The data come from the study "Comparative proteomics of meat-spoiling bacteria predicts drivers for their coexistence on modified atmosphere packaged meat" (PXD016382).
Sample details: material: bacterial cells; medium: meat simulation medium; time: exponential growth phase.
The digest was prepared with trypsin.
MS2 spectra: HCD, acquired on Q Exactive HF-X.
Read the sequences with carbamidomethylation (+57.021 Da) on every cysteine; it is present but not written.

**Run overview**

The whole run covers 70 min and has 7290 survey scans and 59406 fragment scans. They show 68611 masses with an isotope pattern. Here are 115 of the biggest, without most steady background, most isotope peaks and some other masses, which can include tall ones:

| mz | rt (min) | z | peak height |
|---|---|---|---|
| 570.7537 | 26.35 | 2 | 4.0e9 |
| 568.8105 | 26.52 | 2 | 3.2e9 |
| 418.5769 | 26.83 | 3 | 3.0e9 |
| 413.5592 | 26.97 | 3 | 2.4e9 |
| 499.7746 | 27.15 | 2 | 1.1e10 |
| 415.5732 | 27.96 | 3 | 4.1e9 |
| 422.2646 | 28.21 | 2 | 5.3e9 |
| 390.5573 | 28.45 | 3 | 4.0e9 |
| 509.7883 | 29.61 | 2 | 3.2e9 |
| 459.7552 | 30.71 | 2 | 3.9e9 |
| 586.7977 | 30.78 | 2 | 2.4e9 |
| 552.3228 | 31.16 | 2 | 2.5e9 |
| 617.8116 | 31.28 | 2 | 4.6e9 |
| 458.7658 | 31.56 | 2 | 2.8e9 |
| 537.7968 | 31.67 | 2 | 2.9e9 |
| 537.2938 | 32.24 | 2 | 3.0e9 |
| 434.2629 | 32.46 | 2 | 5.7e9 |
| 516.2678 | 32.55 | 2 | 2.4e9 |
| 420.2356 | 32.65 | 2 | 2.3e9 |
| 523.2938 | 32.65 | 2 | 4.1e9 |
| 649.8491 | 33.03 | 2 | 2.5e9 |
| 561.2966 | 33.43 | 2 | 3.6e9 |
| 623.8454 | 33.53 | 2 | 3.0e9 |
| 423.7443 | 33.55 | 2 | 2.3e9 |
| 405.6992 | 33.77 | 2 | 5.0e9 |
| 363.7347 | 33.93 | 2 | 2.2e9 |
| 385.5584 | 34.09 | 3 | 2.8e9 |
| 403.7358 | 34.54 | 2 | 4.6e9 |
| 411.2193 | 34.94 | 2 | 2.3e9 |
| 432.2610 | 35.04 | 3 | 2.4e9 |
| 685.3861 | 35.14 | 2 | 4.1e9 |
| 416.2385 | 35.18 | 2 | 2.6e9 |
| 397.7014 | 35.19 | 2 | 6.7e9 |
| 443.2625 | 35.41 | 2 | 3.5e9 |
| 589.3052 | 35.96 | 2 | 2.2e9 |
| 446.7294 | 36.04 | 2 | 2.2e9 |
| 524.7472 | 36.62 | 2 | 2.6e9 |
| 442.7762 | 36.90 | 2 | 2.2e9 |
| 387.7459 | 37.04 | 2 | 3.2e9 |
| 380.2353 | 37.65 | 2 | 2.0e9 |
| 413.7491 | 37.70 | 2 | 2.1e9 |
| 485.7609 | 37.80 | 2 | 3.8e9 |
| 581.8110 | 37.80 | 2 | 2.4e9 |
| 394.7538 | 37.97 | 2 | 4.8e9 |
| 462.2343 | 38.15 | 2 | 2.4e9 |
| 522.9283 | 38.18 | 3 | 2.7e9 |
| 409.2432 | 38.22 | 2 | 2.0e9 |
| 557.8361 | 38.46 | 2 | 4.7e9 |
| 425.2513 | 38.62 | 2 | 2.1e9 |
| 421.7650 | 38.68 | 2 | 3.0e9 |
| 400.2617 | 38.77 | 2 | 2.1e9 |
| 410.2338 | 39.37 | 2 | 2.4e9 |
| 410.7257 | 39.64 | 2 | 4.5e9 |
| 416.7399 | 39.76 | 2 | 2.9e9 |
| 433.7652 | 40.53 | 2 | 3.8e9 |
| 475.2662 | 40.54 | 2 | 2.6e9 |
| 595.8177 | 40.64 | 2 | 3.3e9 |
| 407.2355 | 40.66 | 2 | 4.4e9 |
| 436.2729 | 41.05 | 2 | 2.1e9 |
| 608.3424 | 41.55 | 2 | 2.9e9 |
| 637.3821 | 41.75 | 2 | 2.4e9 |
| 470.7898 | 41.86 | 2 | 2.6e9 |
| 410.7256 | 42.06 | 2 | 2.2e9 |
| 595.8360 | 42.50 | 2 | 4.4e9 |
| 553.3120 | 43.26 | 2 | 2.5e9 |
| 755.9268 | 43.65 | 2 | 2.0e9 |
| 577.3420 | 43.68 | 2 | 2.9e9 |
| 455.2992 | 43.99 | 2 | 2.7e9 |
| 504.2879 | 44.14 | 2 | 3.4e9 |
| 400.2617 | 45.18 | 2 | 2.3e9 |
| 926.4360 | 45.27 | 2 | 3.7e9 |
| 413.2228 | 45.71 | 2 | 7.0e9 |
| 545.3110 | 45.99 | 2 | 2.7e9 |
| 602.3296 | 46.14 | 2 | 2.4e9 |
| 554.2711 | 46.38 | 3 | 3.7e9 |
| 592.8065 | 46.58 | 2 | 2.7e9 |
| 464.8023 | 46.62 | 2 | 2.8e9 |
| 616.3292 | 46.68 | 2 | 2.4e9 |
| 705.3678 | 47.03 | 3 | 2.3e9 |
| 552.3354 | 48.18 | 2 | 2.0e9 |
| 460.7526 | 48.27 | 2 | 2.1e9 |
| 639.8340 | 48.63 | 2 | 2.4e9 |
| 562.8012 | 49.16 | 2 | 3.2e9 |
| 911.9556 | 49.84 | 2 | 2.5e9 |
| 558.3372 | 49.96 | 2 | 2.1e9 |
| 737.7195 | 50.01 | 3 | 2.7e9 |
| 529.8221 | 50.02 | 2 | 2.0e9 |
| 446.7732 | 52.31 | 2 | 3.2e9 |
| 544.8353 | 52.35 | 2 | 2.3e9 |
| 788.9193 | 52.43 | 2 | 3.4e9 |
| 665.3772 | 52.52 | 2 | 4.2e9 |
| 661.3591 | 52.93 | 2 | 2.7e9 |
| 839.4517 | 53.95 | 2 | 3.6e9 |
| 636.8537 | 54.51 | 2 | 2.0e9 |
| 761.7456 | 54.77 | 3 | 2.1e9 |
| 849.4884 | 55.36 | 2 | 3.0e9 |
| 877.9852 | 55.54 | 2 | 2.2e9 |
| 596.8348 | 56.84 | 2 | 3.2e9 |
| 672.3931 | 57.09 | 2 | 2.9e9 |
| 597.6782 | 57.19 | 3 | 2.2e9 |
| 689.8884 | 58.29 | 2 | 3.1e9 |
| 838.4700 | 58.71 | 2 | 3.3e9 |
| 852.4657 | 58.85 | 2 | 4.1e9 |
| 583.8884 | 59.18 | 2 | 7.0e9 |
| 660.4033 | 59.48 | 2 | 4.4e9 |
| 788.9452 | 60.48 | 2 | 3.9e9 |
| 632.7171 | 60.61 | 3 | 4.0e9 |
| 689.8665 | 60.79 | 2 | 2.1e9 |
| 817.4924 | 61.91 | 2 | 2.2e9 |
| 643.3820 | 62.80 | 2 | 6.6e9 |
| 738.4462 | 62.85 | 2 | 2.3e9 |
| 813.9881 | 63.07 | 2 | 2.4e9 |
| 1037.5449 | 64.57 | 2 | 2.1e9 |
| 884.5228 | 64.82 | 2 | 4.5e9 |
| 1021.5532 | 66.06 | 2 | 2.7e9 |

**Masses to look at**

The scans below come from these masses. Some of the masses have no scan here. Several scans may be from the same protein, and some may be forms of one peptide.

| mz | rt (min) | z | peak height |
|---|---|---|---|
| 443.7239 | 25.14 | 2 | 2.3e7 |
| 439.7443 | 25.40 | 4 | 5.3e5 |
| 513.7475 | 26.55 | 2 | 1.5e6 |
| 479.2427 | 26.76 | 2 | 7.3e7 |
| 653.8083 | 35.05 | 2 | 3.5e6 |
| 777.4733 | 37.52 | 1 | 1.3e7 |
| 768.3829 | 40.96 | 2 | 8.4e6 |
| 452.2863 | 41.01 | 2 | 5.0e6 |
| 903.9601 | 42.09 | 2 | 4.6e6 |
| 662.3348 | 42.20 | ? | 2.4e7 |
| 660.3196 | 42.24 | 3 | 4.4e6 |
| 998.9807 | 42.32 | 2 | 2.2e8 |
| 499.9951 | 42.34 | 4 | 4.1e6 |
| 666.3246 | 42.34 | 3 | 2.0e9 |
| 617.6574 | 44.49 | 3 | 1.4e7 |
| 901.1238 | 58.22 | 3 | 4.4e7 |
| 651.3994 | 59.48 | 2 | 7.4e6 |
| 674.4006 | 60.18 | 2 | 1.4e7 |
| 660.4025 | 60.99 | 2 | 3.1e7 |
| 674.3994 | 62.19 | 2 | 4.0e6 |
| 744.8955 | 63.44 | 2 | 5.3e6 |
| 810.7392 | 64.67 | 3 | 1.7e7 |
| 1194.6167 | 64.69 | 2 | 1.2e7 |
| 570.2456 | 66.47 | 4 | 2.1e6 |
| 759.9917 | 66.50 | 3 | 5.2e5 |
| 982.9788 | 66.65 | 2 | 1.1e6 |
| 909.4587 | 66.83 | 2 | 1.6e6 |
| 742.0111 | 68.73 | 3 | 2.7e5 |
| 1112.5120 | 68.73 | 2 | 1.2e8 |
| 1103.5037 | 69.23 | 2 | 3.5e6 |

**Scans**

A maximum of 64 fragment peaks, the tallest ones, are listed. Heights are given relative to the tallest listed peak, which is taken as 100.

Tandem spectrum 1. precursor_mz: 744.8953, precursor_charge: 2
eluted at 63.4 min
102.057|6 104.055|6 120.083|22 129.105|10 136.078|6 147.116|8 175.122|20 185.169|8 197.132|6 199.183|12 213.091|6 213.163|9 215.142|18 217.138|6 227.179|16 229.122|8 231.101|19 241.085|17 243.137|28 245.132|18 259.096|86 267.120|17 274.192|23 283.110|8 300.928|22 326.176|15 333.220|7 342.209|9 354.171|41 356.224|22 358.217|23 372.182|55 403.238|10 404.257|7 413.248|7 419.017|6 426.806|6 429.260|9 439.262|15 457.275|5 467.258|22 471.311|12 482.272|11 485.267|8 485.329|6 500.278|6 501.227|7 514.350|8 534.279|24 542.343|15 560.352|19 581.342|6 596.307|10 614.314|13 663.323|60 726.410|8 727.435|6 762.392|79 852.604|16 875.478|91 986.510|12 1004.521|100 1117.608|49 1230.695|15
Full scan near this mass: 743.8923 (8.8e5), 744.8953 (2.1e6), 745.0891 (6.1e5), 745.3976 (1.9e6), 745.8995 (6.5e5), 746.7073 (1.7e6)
Peak annotations: 102.057 is a1 | 104.055 is Imm-M | 175.122 is y1 | 185.169 is int LV-CO | 199.183 is int LL-CO | 213.163 is int LV | 215.142 is int EL-CO | 227.179 is int LL | 229.122 is int VE | 231.101 is a2 | 241.085 is b2-H2O | 243.137 is int EL | 259.096 is b2 | 274.192 is y2 | 342.209 is int ELV | 354.171 is b3-H2O | 356.224 is int ELL | 372.182 is b3 | 403.238 is y3 | 457.275 is a4 | 467.258 is b4-H2O | 485.267 is b4 | 534.279 is y4 | 596.307 is b5-H2O | 614.314 is b5 | 663.323 is y5 | 762.392 is y6 | 875.478 is y7 | 986.510 is y8-H2O | 1004.521 is y8 | 1117.608 is y9 | 1230.695 is y10
Peptide: EELLELVEMEVR
Confidence: 50%
Alternative assignments: EELIELVEMEVR [50%]
Mass alone cannot separate the I and L versions.
Source protein: Elongation factor Tu (tuf, A0A1D2KGU1)

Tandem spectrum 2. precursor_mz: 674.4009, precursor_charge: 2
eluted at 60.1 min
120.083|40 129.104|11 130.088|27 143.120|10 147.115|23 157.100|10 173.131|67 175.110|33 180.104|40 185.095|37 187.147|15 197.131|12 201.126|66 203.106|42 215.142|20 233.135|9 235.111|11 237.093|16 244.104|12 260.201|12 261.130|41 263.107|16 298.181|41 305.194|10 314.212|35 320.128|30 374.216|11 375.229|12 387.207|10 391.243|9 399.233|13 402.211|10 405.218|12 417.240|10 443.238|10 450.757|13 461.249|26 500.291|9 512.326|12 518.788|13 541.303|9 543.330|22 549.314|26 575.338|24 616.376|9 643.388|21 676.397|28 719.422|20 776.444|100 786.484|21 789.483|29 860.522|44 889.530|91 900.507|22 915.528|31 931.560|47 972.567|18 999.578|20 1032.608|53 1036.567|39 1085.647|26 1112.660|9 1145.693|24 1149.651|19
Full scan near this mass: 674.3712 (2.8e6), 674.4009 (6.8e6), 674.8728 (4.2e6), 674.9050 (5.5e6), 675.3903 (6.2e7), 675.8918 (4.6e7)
Peak annotations: 129.104 is y1-H2O | 130.088 is y1-NH3 | 147.115 is y1 | 175.110 is a2 | 185.095 is b2-H2O | 203.106 is b2 | 298.181 is b3-H2O | 314.212 is int TVL | 375.229 is y3 | 399.233 is b4-H2O | 417.240 is b4 | 541.303 is b6-H2O | 676.397 is y6 | 789.483 is y7 | 860.522 is y8 | 931.560 is y9 | 1032.608 is y10 | 1145.693 is y11
Peptide: TTLTAAITTVLS(fo)K
Confidence: 85%
Source protein: Elongation factor Tu (tuf, A0A1D2KGU1)

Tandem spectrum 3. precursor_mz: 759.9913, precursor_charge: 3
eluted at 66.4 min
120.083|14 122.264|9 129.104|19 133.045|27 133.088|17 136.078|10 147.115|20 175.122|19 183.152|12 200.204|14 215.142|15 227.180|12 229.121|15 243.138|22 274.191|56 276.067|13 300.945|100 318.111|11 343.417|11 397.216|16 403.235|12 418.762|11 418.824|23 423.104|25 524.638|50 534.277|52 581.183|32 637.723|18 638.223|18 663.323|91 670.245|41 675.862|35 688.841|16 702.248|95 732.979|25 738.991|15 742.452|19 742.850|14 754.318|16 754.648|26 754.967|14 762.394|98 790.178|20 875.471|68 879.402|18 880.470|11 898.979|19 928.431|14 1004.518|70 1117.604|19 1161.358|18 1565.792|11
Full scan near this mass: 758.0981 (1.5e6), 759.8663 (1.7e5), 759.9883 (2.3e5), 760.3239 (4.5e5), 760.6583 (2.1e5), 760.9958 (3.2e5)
Peak annotations: 133.045 is a1 | 175.122 is y1 | 215.142 is int EL-CO | 227.180 is int LL | 229.121 is int VE | 243.138 is int EL | 274.191 is y2 | 276.067 is b2 | 403.235 is y3 | 423.104 is b3 | 534.277 is y4 | 663.323 is y5 | 754.318 is precursor-NH3+++ | 754.648 is precursor-NH3+++ isotope | 762.394 is y6 | 790.178 is b6 | 875.471 is y7 | 928.431 is y15++ | 1004.518 is y8 | 1117.604 is y9 | 1161.358 is b9
Peptide: CDM(ox)VDDEELLELVEMEVR + a calcium ion in place of two protons (+37.947 Da) (site open)
Confidence: 90%
Source protein: Elongation factor Tu (tuf, A0A1D2KGU1)

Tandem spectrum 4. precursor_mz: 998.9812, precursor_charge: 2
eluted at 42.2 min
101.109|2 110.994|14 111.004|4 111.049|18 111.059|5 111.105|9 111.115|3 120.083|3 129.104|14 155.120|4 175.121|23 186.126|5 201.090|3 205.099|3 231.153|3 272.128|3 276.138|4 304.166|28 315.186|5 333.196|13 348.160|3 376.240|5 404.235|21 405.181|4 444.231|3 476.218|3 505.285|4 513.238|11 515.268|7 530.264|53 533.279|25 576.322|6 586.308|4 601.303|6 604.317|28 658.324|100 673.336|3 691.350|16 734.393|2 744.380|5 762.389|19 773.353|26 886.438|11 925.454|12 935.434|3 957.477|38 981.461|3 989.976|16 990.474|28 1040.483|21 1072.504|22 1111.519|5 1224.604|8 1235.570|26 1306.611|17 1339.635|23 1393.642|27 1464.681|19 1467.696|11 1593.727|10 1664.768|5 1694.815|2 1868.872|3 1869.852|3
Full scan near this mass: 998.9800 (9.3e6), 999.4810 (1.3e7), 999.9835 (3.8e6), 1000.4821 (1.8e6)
Peak annotations: 101.109 is a1 | 120.083 is Imm-F | 175.121 is y1 | 186.126 is b2 | 201.090 is int AE | 205.099 is int GF | 272.128 is int AEA | 276.138 is int GFA | 304.166 is y2 | 315.186 is b3-H2O | 333.196 is b3 | 348.160 is int FAE | 376.240 is a4 | 404.235 is b4 | 405.181 is int GFAE | 505.285 is a5 | 513.238 is y4-NH3 | 515.268 is b5-H2O | 530.264 is y4 | 533.279 is b5 | 576.322 is a6 | 586.308 is b6-H2O | 601.303 is y5 | 604.317 is b6 | 658.324 is y6 | 673.336 is b7-H2O | 691.350 is b7 | 734.393 is a8 | 744.380 is b8-H2O | 762.389 is b8 | 773.353 is y7 | 886.438 is y8 | 925.454 is b9 | 957.477 is y9 | 989.976 is precursor-H2O++ | 990.474 is precursor-NH3++ | 1040.483 is b10 | 1072.504 is y10 | 1111.519 is b11 | 1224.604 is b12 | 1235.570 is y11 | 1306.611 is y12 | 1339.635 is b13 | 1393.642 is y13 | 1464.681 is y14 | 1467.696 is b15 | 1593.727 is y15 | 1664.768 is y16
Peptide: KGFAEASAYDAIDGAPEER
Confidence: 99%
Source protein: Elongation factor Tu (tuf, A0A1D2KGU1)

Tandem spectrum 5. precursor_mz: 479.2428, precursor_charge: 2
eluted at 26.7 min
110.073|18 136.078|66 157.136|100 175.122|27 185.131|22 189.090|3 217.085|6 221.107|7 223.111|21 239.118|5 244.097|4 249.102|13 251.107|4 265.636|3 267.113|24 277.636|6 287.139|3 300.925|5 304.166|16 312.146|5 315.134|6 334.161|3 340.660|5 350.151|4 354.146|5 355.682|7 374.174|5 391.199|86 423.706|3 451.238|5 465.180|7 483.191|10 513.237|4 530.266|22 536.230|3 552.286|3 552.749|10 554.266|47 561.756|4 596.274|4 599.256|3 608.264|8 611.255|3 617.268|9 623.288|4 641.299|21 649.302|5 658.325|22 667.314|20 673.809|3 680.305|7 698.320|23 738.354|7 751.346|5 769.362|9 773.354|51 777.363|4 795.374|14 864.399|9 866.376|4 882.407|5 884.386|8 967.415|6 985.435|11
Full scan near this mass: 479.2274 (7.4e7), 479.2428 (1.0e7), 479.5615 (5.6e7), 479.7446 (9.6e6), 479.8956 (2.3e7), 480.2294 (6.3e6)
Relative to scan 4, this peptide measures about 1039.48 Da lighter. Shared peaks include scan 4's y1, y2, y4, y6 and y7. Moved by the same mass: scan 4's b12 to 185.131 (b2 here).
Peak annotations: 157.136 is a2 | 175.122 is y1 | 185.131 is b2 | 244.097 is int DGA | 265.636 is y4++ | 287.139 is y2-NH3 | 304.166 is y2 | 513.237 is y4-NH3 | 530.266 is y4 | 641.299 is y6-NH3 | 658.325 is y6 | 773.354 is y7
Peptide: AIDGAPEER
Confidence: 98%
Source protein: Elongation factor Tu (tuf, A0A1D2KGU1)

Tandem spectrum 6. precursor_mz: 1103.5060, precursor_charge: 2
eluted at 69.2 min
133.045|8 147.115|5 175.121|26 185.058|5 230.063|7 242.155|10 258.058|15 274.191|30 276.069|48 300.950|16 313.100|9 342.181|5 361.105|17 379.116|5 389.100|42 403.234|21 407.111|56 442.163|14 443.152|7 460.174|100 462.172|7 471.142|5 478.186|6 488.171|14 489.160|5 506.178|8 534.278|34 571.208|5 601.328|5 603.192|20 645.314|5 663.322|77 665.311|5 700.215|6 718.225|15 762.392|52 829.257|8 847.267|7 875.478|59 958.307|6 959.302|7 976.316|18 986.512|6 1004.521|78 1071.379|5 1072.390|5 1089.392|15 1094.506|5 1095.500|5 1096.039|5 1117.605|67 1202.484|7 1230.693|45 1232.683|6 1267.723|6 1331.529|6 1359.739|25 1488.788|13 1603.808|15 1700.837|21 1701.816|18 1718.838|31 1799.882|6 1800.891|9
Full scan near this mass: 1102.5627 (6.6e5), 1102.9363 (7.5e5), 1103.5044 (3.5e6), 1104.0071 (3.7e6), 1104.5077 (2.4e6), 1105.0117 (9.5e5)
Relative to scan 3, this peptide measures about 71.95 Da lighter. The peaks in common include that scan's y2, y3, y4, y5, y6, y7, y8 and y9. Shifted by that mass: scan 3's b6 to 718.225, b9 to 1089.392.
Peak annotations: 133.045 is a1 | 175.121 is y1 | 258.058 is b2-H2O | 274.191 is y2 | 276.069 is b2 | 379.116 is a3 | 389.100 is b3-H2O | 403.234 is y3 | 407.111 is b3 | 471.142 is int D(-h2o)DEE | 478.186 is a4 | 488.171 is b4-H2O | 506.178 is b4 | 534.278 is y4 | 603.192 is b5 | 645.314 is y5-H2O | 663.322 is y5 | 700.215 is b6-H2O | 718.225 is b6 | 762.392 is y6 | 829.257 is b7-H2O | 847.267 is b7 | 875.478 is y7 | 958.307 is b8-H2O | 959.302 is b8-H2O isotope | 976.316 is b8 | 986.512 is y8-H2O | 1004.521 is y8 | 1089.392 is b9 | 1094.506 is precursor-H2O++ | 1117.605 is y9 | 1202.484 is b10 | 1230.693 is y10 | 1331.529 is b11 | 1359.739 is y11 | 1488.788 is y12 | 1603.808 is y13 | 1700.837 is y14 | 1799.882 is y15 | 1800.891 is y15 isotope
Peptide: CDMVD(-h2o)DEELLELVEMEVR
Confidence: 55%
Alternative assignments: CD(-h2o)MVDDEELLELVEMEVR [15%]
The doubt is over which residue is modified.
Source protein: Elongation factor Tu (tuf, A0A1D2KGU1), if the peptide is right

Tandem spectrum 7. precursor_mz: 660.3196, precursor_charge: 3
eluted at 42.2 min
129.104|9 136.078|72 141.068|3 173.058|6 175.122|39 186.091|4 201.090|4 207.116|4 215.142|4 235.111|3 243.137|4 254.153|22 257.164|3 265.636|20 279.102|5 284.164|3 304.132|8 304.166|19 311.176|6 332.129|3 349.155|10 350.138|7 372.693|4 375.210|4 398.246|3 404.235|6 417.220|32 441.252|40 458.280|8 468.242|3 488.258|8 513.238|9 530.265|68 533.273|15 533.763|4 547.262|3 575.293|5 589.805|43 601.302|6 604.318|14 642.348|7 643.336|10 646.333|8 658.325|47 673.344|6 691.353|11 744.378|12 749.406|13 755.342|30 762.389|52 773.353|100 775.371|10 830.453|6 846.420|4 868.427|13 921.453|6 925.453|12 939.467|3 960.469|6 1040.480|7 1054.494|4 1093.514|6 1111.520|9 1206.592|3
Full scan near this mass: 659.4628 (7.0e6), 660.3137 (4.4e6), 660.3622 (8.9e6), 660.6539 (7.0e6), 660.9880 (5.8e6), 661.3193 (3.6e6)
Peak annotations: 136.078 is Imm-Y | 175.122 is y1 | 201.090 is int AE | 207.116 is int AY-CO | 235.111 is int AY | 265.636 is y4++ | 279.102 is int YD | 304.166 is y2 | 350.138 is int AYD | 372.693 is b8-H2O++ | 404.235 is b4 | 513.238 is y4-NH3 | 530.265 is y4 | 547.262 is b11-H2O++ | 601.302 is y5 | 604.318 is b6 | 658.325 is y6 | 673.344 is b7-H2O | 691.353 is b7 | 744.378 is b8-H2O | 755.342 is y7 | 762.389 is b8 | 868.427 is y8 | 921.453 is y9-H2O | 925.453 is b9 | 939.467 is y9 | 1040.480 is b10 | 1054.494 is y10 | 1093.514 is b11-H2O | 1111.520 is b11 | 1206.592 is b12-H2O
Peptide: KGFAEASAYDAID(-h2o)GAPEER
Confidence: 40%
Source protein: Elongation factor Tu (tuf, A0A1D2KGU1), if the peptide is right

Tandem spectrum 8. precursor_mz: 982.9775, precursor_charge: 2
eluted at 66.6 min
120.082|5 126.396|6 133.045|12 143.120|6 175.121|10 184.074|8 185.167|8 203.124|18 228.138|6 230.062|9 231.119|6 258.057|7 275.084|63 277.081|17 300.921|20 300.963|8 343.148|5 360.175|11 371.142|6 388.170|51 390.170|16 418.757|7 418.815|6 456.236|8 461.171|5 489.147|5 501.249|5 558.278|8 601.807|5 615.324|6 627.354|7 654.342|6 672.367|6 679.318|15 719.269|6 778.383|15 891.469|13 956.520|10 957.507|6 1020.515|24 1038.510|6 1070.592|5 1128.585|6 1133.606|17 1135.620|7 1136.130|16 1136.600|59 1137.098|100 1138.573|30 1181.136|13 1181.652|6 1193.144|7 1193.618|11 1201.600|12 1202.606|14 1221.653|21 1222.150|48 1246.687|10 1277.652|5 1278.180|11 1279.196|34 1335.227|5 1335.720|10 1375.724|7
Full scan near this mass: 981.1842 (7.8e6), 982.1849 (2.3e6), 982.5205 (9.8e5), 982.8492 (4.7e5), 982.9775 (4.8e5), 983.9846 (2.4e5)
Peak annotations: 175.121 is y1 | 203.124 is a2 | 231.119 is b2 | 461.171 is b4 | 615.324 is y10-NH3++ | 679.318 is y5 | 719.269 is b6 | 778.383 is y6 | 891.469 is y7 | 956.520 is y8-CH4SO | 1020.515 is y8 | 1133.606 is y9 | 1246.687 is y10 | 1375.724 is y11
Peptide: MVDDEELLELVEM(ox)EVR
Confidence: 99%
Source protein: Elongation factor Tu (tuf, A0A1D2KGU1)

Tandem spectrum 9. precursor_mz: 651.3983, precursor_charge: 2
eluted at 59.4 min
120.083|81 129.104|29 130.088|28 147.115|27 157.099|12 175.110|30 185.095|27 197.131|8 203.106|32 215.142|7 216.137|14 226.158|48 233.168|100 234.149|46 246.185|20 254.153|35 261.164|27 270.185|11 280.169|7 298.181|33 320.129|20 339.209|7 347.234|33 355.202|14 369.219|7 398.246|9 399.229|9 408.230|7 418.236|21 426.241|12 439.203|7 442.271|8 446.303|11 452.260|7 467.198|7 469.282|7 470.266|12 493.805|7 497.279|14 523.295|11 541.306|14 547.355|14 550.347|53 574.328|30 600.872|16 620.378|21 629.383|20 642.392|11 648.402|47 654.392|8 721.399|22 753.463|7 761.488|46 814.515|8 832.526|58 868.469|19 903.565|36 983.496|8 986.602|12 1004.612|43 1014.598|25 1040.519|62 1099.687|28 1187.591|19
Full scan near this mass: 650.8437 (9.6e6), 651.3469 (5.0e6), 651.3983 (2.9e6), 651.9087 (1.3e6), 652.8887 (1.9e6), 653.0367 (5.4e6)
Peak annotations: no ion series assigned
Peptide: not identified

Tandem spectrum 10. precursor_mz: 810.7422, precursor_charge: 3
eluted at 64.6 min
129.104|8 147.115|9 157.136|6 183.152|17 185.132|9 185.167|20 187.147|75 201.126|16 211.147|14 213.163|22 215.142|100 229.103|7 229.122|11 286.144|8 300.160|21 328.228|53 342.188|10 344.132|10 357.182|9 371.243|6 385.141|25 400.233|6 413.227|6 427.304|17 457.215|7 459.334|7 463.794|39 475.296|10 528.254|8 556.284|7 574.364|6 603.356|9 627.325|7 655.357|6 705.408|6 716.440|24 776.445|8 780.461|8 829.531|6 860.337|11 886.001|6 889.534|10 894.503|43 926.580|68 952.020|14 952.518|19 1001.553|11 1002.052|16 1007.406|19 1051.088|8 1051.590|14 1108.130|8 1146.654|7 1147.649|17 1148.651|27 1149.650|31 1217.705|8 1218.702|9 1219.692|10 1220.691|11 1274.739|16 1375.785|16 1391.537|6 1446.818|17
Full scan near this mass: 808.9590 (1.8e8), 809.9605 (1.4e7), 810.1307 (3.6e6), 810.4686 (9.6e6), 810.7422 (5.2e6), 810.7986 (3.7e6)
Peak annotations: 129.104 is y1-H2O | 147.115 is y1 | 201.126 is a2 | 229.122 is b2 | 385.141 is int PGDD | 463.794 is y9++ | 475.296 is y5 | 603.356 is y6 | 655.357 is y13-NH3++ | 716.440 is y7 | 829.531 is y8 | 860.337 is b7 | 926.580 is y9 | 1007.406 is b8 | 1391.537 is b12
Peptide: DLLSEYDFPGDDIPIIQGSALK + an aluminium ion in place of three protons (+23.958 Da) (site open)
Confidence: 40%
Source protein: Elongation factor Tu (tuf, A0A1D2KGU1), if the peptide is right

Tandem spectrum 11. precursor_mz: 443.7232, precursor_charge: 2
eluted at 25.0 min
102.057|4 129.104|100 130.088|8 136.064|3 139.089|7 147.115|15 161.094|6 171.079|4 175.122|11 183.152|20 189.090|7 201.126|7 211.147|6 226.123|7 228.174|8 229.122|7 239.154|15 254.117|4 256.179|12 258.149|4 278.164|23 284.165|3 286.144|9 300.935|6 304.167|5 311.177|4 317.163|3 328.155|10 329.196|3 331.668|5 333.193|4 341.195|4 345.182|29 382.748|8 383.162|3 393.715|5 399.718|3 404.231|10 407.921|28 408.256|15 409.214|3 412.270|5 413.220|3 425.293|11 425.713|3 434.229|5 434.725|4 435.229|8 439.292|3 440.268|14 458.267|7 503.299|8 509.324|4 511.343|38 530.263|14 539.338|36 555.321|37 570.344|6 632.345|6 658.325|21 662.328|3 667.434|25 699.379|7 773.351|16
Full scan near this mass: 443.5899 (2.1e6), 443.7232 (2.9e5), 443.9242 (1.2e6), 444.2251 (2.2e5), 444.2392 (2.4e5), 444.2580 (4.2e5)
Compared with scan 5, this peptide measures about 71.04 Da lighter. The peaks in common include scan 5's y1, y2, y4, y6 and y7.
Peak annotations: 102.057 is Imm-E | 175.122 is y1 | 201.126 is a2 | 229.122 is b2 | 258.149 is a3 | 286.144 is b3 | 304.167 is y2 | 530.263 is y4 | 658.325 is y6 | 773.351 is y7
Peptide: IDGAPEER
Confidence: 80%
Source protein: Elongation factor Tu (tuf, A0A1D2KGU1), if the peptide is right

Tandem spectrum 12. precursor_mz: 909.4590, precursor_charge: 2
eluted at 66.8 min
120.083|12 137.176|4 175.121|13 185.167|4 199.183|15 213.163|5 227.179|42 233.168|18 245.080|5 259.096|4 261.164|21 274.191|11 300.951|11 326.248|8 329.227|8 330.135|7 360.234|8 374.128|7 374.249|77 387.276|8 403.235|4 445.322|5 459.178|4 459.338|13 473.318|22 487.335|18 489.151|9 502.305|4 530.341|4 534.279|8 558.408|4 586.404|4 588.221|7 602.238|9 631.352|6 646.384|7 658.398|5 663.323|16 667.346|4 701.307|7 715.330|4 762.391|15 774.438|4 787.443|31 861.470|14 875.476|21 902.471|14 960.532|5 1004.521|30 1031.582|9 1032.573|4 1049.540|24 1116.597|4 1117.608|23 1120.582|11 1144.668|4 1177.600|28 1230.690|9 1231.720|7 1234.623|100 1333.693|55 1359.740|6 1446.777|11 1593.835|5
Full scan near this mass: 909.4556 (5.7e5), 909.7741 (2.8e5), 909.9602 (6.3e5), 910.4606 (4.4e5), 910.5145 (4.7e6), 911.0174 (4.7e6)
Peak annotations: 175.121 is y1 | 274.191 is y2 | 330.135 is b3 | 403.235 is y3 | 459.178 is b4 | 489.151 is int DDEE | 534.279 is y4 | 588.221 is b5 | 663.323 is y5 | 701.307 is b6 | 762.391 is y6 | 875.476 is y7 | 1004.521 is y8 | 1117.608 is y9 | 1230.690 is y10 | 1359.740 is y11
Peptide: VDDEELLELVEMEVR
Confidence: 50%
Alternative assignments: VDDEELIELVEMEVR [50%]
Mass alone cannot separate the I and L versions.
Source protein: Elongation factor Tu (tuf, A0A1D2KGU1)

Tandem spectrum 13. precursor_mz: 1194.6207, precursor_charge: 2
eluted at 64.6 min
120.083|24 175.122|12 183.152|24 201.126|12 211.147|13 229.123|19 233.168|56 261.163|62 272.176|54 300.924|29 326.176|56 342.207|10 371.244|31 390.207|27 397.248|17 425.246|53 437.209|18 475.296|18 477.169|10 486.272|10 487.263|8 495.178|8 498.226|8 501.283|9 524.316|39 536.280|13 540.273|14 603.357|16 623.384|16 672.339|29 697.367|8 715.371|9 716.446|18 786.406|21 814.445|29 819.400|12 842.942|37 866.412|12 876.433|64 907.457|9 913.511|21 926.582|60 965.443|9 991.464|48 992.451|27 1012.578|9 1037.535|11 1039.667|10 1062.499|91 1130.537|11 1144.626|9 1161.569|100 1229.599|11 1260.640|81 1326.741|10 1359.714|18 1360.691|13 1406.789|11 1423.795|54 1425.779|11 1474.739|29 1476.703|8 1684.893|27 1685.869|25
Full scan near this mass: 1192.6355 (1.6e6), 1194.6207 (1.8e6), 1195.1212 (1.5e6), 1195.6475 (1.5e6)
Peak annotations: 120.083 is Imm-F | 201.126 is a2 | 229.123 is b2 | 342.207 is b3 | 475.296 is y5 | 540.273 is b5-H2O | 603.357 is y6 | 716.446 is y7 | 907.457 is y17-NH3++ | 926.582 is y9 | 965.443 is b8 | 1039.667 is y10 | 1062.499 is b9 | 1326.741 is y13 | 1406.789 is y14-NH3 | 1423.795 is y14
Peptide: DLLSEYD(-h2o)FPGDDIPIIQGSALK
Confidence: 20%
Alternative assignments: DLLS(-h2o)EYDFPGDDIPIIQGSALK [10%]; DLLSE(-h2o)YDFPGDDIPIIQGSALK [10%]
The doubt is over which residue is modified.
Source protein: Elongation factor Tu (tuf, A0A1D2KGU1), if the peptide is right

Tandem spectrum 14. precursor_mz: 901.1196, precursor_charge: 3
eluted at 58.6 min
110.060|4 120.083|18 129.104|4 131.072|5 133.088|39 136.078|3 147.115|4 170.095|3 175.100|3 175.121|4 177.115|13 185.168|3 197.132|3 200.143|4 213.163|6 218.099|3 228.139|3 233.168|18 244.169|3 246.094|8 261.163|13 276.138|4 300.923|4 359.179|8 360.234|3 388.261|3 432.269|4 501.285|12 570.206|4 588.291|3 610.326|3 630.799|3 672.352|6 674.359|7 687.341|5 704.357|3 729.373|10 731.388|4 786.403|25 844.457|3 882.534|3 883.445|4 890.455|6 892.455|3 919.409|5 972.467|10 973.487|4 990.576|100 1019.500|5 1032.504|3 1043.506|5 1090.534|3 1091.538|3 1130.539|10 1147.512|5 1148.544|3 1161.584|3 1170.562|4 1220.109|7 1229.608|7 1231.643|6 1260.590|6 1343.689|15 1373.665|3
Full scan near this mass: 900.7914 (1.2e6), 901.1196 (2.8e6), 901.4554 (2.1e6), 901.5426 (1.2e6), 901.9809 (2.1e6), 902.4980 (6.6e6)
Peak annotations: 175.121 is y1 | 218.099 is a2 | 228.139 is int GGI | 246.094 is b2 | 359.179 is b3 | 501.285 is y4 | 588.291 is b6 | 729.373 is y6 | 786.403 is y7 | 892.455 is y18++ | 972.467 is y9 | 1043.506 is y10 | 1130.539 is y11 | 1147.512 is b12 | 1220.109 is y25-NH3++ | 1229.608 is y12 | 1260.590 is b13 | 1373.665 is b14
Peptide: NMITGAAQMDGGILVVSAADGPMPQTR
Confidence: 99%
Source protein: Elongation factor Tu (tuf, A0A1D2KGU1)

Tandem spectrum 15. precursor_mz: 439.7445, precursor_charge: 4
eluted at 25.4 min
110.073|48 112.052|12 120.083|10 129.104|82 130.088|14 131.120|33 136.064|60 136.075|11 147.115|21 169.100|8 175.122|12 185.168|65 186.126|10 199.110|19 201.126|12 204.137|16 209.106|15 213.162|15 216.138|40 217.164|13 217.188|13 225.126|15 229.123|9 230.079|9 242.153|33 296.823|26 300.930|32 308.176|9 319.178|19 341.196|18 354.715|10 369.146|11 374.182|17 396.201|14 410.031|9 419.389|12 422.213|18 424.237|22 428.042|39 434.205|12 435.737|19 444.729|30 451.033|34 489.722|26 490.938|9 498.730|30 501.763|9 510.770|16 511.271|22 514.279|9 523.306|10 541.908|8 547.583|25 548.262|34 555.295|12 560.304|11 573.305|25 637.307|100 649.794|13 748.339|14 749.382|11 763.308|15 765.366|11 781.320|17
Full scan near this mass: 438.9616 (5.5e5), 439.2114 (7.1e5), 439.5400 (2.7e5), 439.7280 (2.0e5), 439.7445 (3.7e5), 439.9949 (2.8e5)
Peak annotations: 110.073 is Imm-H | 129.104 is y1-H2O | 130.088 is y1-NH3 | 147.115 is y1 | 186.126 is y2-H2O | 199.110 is b2-NH3 | 204.137 is y2 | 216.138 is b2 | 308.176 is int AHV | 319.178 is b6++ | 341.196 is y3 | 424.237 is b4 | 501.763 is y10-H2O++ | 510.770 is y10++ | 514.279 is y15+++ | 523.306 is b5 | 555.295 is y5 | 560.304 is y11++ | 749.382 is y7
Peptide: SKAHVNVGTIGHVDHGK
Confidence: 99%
Source protein: Elongation factor Tu (tuf, A0A1D2KGU1)

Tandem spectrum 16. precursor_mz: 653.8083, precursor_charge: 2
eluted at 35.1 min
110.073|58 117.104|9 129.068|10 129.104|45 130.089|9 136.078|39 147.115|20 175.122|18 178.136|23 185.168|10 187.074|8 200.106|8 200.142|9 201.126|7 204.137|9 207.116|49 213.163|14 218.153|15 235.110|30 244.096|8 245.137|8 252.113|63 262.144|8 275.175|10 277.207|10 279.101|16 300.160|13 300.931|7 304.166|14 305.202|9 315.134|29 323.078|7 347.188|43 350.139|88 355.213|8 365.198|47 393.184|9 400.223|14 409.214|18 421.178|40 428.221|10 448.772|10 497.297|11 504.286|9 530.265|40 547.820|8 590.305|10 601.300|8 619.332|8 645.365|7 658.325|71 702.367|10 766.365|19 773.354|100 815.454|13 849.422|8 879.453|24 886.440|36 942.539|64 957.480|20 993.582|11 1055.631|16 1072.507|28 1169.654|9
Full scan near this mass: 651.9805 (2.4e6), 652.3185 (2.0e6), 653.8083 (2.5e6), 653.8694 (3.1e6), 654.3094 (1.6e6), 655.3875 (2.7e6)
Against scan 5, the neutral mass is about 349.13 Da heavier. Recurring here: that scan's y1, y2, y4, y6 and y7.
Peak annotations: 129.068 is int GA | 136.078 is Imm-Y | 175.122 is y1 | 187.074 is int DA | 207.116 is a2 | 235.110 is b2 | 244.096 is int DGA | 279.101 is int YD | 300.160 is int DAI | 304.166 is y2 | 350.139 is b3 | 393.184 is a4 | 421.178 is b4 | 530.265 is y4 | 601.300 is y5 | 658.325 is y6 | 773.354 is y7 | 886.440 is y8 | 957.480 is y9 | 1072.507 is y10
Peptide: AYDAIDGAPEER
Confidence: 99%
Source protein: Elongation factor Tu (tuf, A0A1D2KGU1)

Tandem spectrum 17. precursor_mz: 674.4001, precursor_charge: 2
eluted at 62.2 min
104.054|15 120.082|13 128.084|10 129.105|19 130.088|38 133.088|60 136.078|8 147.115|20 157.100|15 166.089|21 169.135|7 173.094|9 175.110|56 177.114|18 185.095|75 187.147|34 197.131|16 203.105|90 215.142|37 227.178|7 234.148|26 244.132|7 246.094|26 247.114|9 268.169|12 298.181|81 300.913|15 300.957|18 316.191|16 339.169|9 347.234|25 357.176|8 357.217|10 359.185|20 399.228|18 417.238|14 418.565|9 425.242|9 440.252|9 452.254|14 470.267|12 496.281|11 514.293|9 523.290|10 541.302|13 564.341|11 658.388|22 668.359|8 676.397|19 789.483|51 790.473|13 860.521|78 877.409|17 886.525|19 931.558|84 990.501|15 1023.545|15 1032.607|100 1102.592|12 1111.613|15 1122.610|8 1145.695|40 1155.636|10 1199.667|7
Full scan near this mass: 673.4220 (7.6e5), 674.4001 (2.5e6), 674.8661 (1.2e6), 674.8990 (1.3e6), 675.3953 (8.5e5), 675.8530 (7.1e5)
Peak annotations: 129.105 is y1-H2O | 130.088 is y1-NH3 | 147.115 is y1 | 173.094 is int TA | 175.110 is a2 | 185.095 is b2-H2O | 187.147 is int TL-CO | 197.131 is int TL-H2O | 203.105 is b2 | 215.142 is int TL | 234.148 is y2 | 244.132 is int TAA | 298.181 is b3-H2O | 316.191 is b3 | 347.234 is y3 | 357.217 is int LTAA | 399.228 is b4-H2O | 417.238 is b4 | 470.267 is b5-H2O | 541.302 is b6-H2O | 564.341 is y11-H2O++ | 658.388 is y6-H2O | 676.397 is y6 | 789.483 is y7 | 860.521 is y8 | 931.558 is y9 | 1032.607 is y10 | 1145.695 is y11
Peptide: TTLTAAIT(fo)TVLSK
Confidence: 45%
Alternative assignments: TTLTAAITT(fo)VLSK [45%]
The doubt is over which residue is modified.
Source protein: Elongation factor Tu (tuf, A0A1D2KGU1)

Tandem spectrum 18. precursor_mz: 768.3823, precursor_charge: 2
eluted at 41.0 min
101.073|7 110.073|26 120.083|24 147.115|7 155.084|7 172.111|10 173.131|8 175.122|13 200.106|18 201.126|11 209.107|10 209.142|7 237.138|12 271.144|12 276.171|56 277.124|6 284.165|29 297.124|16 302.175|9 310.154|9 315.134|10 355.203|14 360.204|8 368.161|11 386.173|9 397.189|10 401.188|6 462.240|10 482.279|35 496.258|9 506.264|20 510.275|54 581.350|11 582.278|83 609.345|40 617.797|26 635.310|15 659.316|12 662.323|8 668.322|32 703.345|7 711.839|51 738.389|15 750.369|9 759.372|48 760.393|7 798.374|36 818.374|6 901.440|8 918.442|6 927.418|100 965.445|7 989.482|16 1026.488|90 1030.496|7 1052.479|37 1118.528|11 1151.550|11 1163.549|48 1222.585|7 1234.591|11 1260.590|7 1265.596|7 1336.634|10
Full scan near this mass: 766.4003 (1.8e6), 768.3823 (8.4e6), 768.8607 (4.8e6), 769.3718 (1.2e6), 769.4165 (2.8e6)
Peak annotations: 110.073 is Imm-H | 173.131 is a2 | 175.122 is y1 | 201.126 is b2 | 209.107 is int AH | 209.142 is int HV-CO | 237.138 is int HV | 276.171 is y2 | 284.165 is b3-H2O | 302.175 is b3 | 310.154 is int TAH | 355.203 is b4-H2O | 397.189 is int STAH | 482.279 is a5 | 506.264 is y4 | 510.275 is b5 | 581.350 is a6 | 582.278 is y9++ | 609.345 is b6 | 617.797 is y10++ | 635.310 is y5 | 659.316 is y11-H2O++ | 668.322 is y11++ | 711.839 is y12++ | 738.389 is b7 | 759.372 is precursor-H2O++ | 798.374 is y6 | 927.418 is y7 | 1026.488 is y8 | 1030.496 is b9 | 1163.549 is y9 | 1234.591 is y10 | 1260.590 is b11
Peptide: ISTAHVEYETETR
Confidence: 99%
Source protein: Elongation factor Tu (tuf, A0A1D2KGU1)

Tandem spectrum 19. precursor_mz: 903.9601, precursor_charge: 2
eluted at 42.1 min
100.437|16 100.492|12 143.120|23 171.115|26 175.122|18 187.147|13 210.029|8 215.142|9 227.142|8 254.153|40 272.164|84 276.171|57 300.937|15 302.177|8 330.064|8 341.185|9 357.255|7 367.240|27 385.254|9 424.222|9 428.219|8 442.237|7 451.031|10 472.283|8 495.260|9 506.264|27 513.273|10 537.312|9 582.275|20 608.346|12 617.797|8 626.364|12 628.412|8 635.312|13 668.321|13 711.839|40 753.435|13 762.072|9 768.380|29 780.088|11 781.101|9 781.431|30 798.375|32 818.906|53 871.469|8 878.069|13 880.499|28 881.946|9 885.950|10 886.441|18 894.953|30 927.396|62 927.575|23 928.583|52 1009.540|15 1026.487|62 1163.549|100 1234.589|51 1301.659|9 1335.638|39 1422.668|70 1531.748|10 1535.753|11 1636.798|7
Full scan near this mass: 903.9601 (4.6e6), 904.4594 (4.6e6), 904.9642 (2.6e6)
Relative to scan 18, this peptide measures about 271.16 Da heavier. The peaks in common include scan 18's y6, y8, y9, y9++, y10, y10++, y11++ and y12++. Shifted by that mass: scan 18's b2 to 472.283 (b5 here), b5 to 781.431 (b8 here), b6 to 880.499 (b9 here), b7 to 1009.540 (b10 here), b9 to 1301.659 (b12 here).
Peak annotations: 143.120 is a2 | 171.115 is b2 | 175.122 is y1 | 187.147 is int IT-CO | 215.142 is int IT | 254.153 is b3-H2O | 272.164 is b3 | 276.171 is y2 | 302.177 is int TIS | 357.255 is a4 | 367.240 is b4-H2O | 385.254 is b4 | 472.283 is b5 | 506.264 is y4 | 582.275 is y9++ | 617.797 is y10++ | 626.364 is b7-H2O | 635.312 is y5 | 668.321 is y11++ | 711.839 is y12++ | 753.435 is a8 | 768.380 is y13++ | 781.431 is b8 | 798.375 is y6 | 818.906 is y14++ | 880.499 is b9 | 894.953 is precursor-H2O++ | 1009.540 is b10 | 1026.487 is y8 | 1163.549 is y9 | 1234.589 is y10 | 1301.659 is b12 | 1335.638 is y11 | 1422.668 is y12 | 1531.748 is b14 | 1535.753 is y13 | 1636.798 is y14
Peptide: GITISTAHVEYETETR
Confidence: 99%
Source protein: Elongation factor Tu (tuf, A0A1D2KGU1)

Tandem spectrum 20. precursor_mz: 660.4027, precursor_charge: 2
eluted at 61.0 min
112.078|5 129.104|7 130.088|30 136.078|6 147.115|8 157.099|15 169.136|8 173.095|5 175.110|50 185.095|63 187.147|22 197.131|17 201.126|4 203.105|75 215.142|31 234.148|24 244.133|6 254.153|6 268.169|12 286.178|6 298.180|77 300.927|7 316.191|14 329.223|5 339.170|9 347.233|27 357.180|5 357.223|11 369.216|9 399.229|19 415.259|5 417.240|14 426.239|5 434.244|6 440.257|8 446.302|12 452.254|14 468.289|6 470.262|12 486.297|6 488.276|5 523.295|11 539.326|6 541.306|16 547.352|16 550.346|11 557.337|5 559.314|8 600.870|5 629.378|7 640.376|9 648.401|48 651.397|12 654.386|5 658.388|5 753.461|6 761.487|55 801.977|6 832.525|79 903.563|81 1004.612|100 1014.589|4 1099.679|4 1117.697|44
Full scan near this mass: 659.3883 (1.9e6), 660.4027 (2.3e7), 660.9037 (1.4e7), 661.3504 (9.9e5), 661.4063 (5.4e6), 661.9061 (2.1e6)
Relative to scan 2, this peptide measures about 28.00 Da lighter. Recurring here: that scan's b2, b4 and y1. Moved by the same mass: scan 2's y3 to 347.233, y6 to 648.401, y7 to 761.487, y8 to 832.525, y9 to 903.563.
Peak annotations: 129.104 is y1-H2O | 130.088 is y1-NH3 | 147.115 is y1 | 173.095 is int TA | 175.110 is a2 | 185.095 is b2-H2O | 187.147 is int TL-CO | 197.131 is int TL-H2O | 201.126 is int TV | 203.105 is b2 | 215.142 is int TL | 234.148 is y2 | 244.133 is int TAA | 268.169 is int LTA-H2O | 286.178 is int LTA | 298.180 is b3-H2O | 316.191 is b3 | 329.223 is y3-H2O | 347.233 is y3 | 399.229 is b4-H2O | 415.259 is int ITTV | 417.240 is b4 | 446.302 is y4 | 470.262 is b5-H2O | 488.276 is b5 | 541.306 is b6-H2O | 547.352 is y5 | 550.346 is y11-H2O++ | 559.314 is b6 | 600.870 is y12-H2O++ | 648.401 is y6 | 651.397 is precursor-H2O++ | 654.386 is b7-H2O | 761.487 is y7 | 832.525 is y8 | 903.563 is y9 | 1004.612 is y10 | 1099.679 is y11-H2O | 1117.697 is y11
Peptide: TTLTAAITTVLSK
Confidence: 99%
Source protein: Elongation factor Tu (tuf, A0A1D2KGU1)

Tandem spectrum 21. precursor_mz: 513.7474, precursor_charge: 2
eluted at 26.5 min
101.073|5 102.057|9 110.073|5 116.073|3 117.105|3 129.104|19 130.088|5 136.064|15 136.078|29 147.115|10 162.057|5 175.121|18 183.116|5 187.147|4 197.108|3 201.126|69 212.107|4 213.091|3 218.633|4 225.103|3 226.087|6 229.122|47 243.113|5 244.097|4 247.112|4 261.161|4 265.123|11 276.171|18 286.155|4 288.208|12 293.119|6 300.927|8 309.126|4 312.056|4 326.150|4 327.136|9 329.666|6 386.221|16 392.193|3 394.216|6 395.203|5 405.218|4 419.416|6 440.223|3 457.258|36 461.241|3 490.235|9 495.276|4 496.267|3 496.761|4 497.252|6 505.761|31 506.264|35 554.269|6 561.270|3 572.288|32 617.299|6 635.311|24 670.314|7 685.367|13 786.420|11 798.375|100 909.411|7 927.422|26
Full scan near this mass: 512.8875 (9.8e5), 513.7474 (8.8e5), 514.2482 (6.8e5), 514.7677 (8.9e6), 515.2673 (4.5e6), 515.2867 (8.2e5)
Against scan 18, the neutral mass is about 509.27 Da lighter. Recurring here: that scan's y1, y2, y4, y5, y6 and y7. Shifted by that mass: that scan's b7 to 229.122 (b2 here).
Peak annotations: 102.057 is Imm-E | 136.078 is Imm-Y | 175.121 is y1 | 201.126 is a2 | 229.122 is b2 | 265.123 is int EY-CO | 276.171 is y2 | 293.119 is int EY | 405.218 is y3 | 506.264 is y4 | 617.299 is y5-H2O | 635.311 is y5 | 798.375 is y6 | 909.411 is y7-H2O | 927.422 is y7
Peptide: VEYETETR
Confidence: 99%
Source protein: Elongation factor Tu (tuf, A0A1D2KGU1)

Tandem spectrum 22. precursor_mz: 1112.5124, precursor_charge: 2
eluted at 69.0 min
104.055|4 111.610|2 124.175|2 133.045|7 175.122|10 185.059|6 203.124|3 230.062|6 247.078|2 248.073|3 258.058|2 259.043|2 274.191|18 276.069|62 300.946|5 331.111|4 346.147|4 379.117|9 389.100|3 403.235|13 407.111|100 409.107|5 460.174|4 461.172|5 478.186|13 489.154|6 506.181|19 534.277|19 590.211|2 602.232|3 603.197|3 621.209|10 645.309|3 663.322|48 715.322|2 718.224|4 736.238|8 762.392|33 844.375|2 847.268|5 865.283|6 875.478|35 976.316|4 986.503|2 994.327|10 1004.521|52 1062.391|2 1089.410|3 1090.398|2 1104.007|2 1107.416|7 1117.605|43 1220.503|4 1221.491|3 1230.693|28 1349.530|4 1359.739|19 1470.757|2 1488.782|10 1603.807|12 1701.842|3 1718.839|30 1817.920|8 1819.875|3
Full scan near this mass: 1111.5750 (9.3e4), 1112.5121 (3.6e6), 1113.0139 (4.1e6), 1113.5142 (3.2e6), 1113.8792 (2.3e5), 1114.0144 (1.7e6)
Relative to scan 3, the neutral mass is about 53.94 Da lighter. Shared peaks include that scan's y2, y3, y4, y5, y6, y7, y8 and y9. Moved by the same mass: scan 3's b6 to 736.238, b9 to 1107.416.
Peak annotations: 104.055 is Imm-M | 133.045 is a1 | 175.122 is y1 | 247.078 is int DM | 248.073 is a2 | 258.058 is b2-H2O | 274.191 is y2 | 276.069 is b2 | 346.147 is int DMV | 379.117 is a3 | 389.100 is b3-H2O | 403.235 is y3 | 407.111 is b3 | 478.186 is a4 | 489.154 is int DDEE | 506.181 is b4 | 534.277 is y4 | 603.197 is b5-H2O | 621.209 is b5 | 645.309 is y5-H2O | 663.322 is y5 | 718.224 is b6-H2O | 736.238 is b6 | 762.392 is y6 | 847.268 is b7-H2O | 865.283 is b7 | 875.478 is y7 | 976.316 is b8-H2O | 986.503 is y8-H2O | 994.327 is b8 | 1004.521 is y8 | 1089.410 is b9-H2O | 1107.416 is b9 | 1117.605 is y9 | 1220.503 is b10 | 1230.693 is y10 | 1349.530 is b11 | 1359.739 is y11 | 1488.782 is y12 | 1603.807 is y13 | 1718.839 is y14 | 1817.920 is y15
Peptide: CDMVDDEELLELVEMEVR
Confidence: 99%
Source protein: Elongation factor Tu (tuf, A0A1D2KGU1)

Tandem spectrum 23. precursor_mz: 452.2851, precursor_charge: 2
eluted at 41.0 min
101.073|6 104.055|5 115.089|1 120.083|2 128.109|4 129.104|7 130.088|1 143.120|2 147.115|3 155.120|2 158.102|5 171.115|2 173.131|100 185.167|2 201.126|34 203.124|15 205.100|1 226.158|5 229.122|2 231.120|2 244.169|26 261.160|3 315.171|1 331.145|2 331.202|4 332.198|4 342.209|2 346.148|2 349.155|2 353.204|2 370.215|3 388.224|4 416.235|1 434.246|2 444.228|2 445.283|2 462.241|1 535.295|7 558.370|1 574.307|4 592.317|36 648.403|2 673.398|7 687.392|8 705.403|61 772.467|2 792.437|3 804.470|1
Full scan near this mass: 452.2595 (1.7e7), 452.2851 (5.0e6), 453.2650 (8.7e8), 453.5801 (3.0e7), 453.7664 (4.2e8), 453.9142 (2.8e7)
Peak annotations: 115.089 is a2 | 130.088 is y1-NH3 | 147.115 is y1 | 648.403 is y6
Peptide: AAITTVLSK
Confidence: 25%
Source protein: Elongation factor Tu (tuf, A0A1D2KGU1), if the peptide is right

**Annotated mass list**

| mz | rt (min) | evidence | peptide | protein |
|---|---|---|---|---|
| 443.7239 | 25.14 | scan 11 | IDGAPEER (uncertain) | tuf, if the peptide is right |
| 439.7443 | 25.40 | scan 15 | SKAHVNVGTIGHVDHGK | tuf |
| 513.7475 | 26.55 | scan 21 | VEYETETR | tuf |
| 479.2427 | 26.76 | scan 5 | AIDGAPEER | tuf |
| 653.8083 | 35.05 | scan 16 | AYDAIDGAPEER | tuf |
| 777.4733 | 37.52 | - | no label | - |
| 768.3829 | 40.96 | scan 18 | ISTAHVEYETETR | tuf |
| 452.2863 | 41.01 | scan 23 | AAITTVLSK (only a guess) | tuf, if the peptide is right |
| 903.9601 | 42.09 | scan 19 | GITISTAHVEYETETR | tuf |
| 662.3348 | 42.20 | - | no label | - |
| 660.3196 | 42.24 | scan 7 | KGFAEASAYDAID(-h2o)GAPEER (only a guess) | tuf, if the peptide is right |
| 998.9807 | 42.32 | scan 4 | KGFAEASAYDAIDGAPEER | tuf |
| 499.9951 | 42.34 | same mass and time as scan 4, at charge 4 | KGFAEASAYDAIDGAPEER | tuf |
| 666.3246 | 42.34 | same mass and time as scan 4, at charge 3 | KGFAEASAYDAIDGAPEER | tuf |
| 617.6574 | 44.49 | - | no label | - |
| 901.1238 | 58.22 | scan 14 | NMITGAAQMDGGILVVSAADGPMPQTR | tuf |
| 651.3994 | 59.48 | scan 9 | no label | - |
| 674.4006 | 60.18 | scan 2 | TTLTAAITTVLS(fo)K | tuf |
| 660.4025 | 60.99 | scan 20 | TTLTAAITTVLSK | tuf |
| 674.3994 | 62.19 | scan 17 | TTLTAAIT(fo)TVLSK (site uncertain) | tuf |
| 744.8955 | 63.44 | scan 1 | EELLELVEMEVR (I or L uncertain) | tuf |
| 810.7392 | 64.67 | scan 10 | DLLSEYDFPGDDIPIIQGSALK + an aluminium ion in place of three protons (+23.958 Da) (site open) (only a guess) | tuf, if the peptide is right |
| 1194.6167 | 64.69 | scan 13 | DLLSEYD(-h2o)FPGDDIPIIQGSALK (only a guess) | tuf, if the peptide is right |
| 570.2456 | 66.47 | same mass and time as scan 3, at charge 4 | CDM(ox)VDDEELLELVEMEVR with a calcium ion in place of two protons (+37.947 Da); the site is not settled | tuf |
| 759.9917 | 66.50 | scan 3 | CDM(ox)VDDEELLELVEMEVR with a calcium ion in place of two protons (+37.947 Da); the site is not settled | tuf |
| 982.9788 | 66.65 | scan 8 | MVDDEELLELVEM(ox)EVR | tuf |
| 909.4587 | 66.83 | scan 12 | VDDEELLELVEMEVR (I or L uncertain) | tuf |
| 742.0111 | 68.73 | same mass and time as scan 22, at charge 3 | CDMVDDEELLELVEMEVR | tuf |
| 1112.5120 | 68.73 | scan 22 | CDMVDDEELLELVEMEVR | tuf |
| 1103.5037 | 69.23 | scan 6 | CDMVD(-h2o)DEELLELVEMEVR (uncertain) | tuf, if the peptide is right |

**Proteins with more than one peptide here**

- Scans 1, 2, 3, 4, 5, 8, 12, 14, 15, 16, 17, 18, 19, 20, 21 and 22: 13 peptides of Elongation factor Tu (tuf, A0A1D2KGU1). These scans cover residues 9-57, 60-75, 91-117 and 138-155 of its 394 residues. Scans 6, 7, 10, 11, 13 and 23 may belong here too.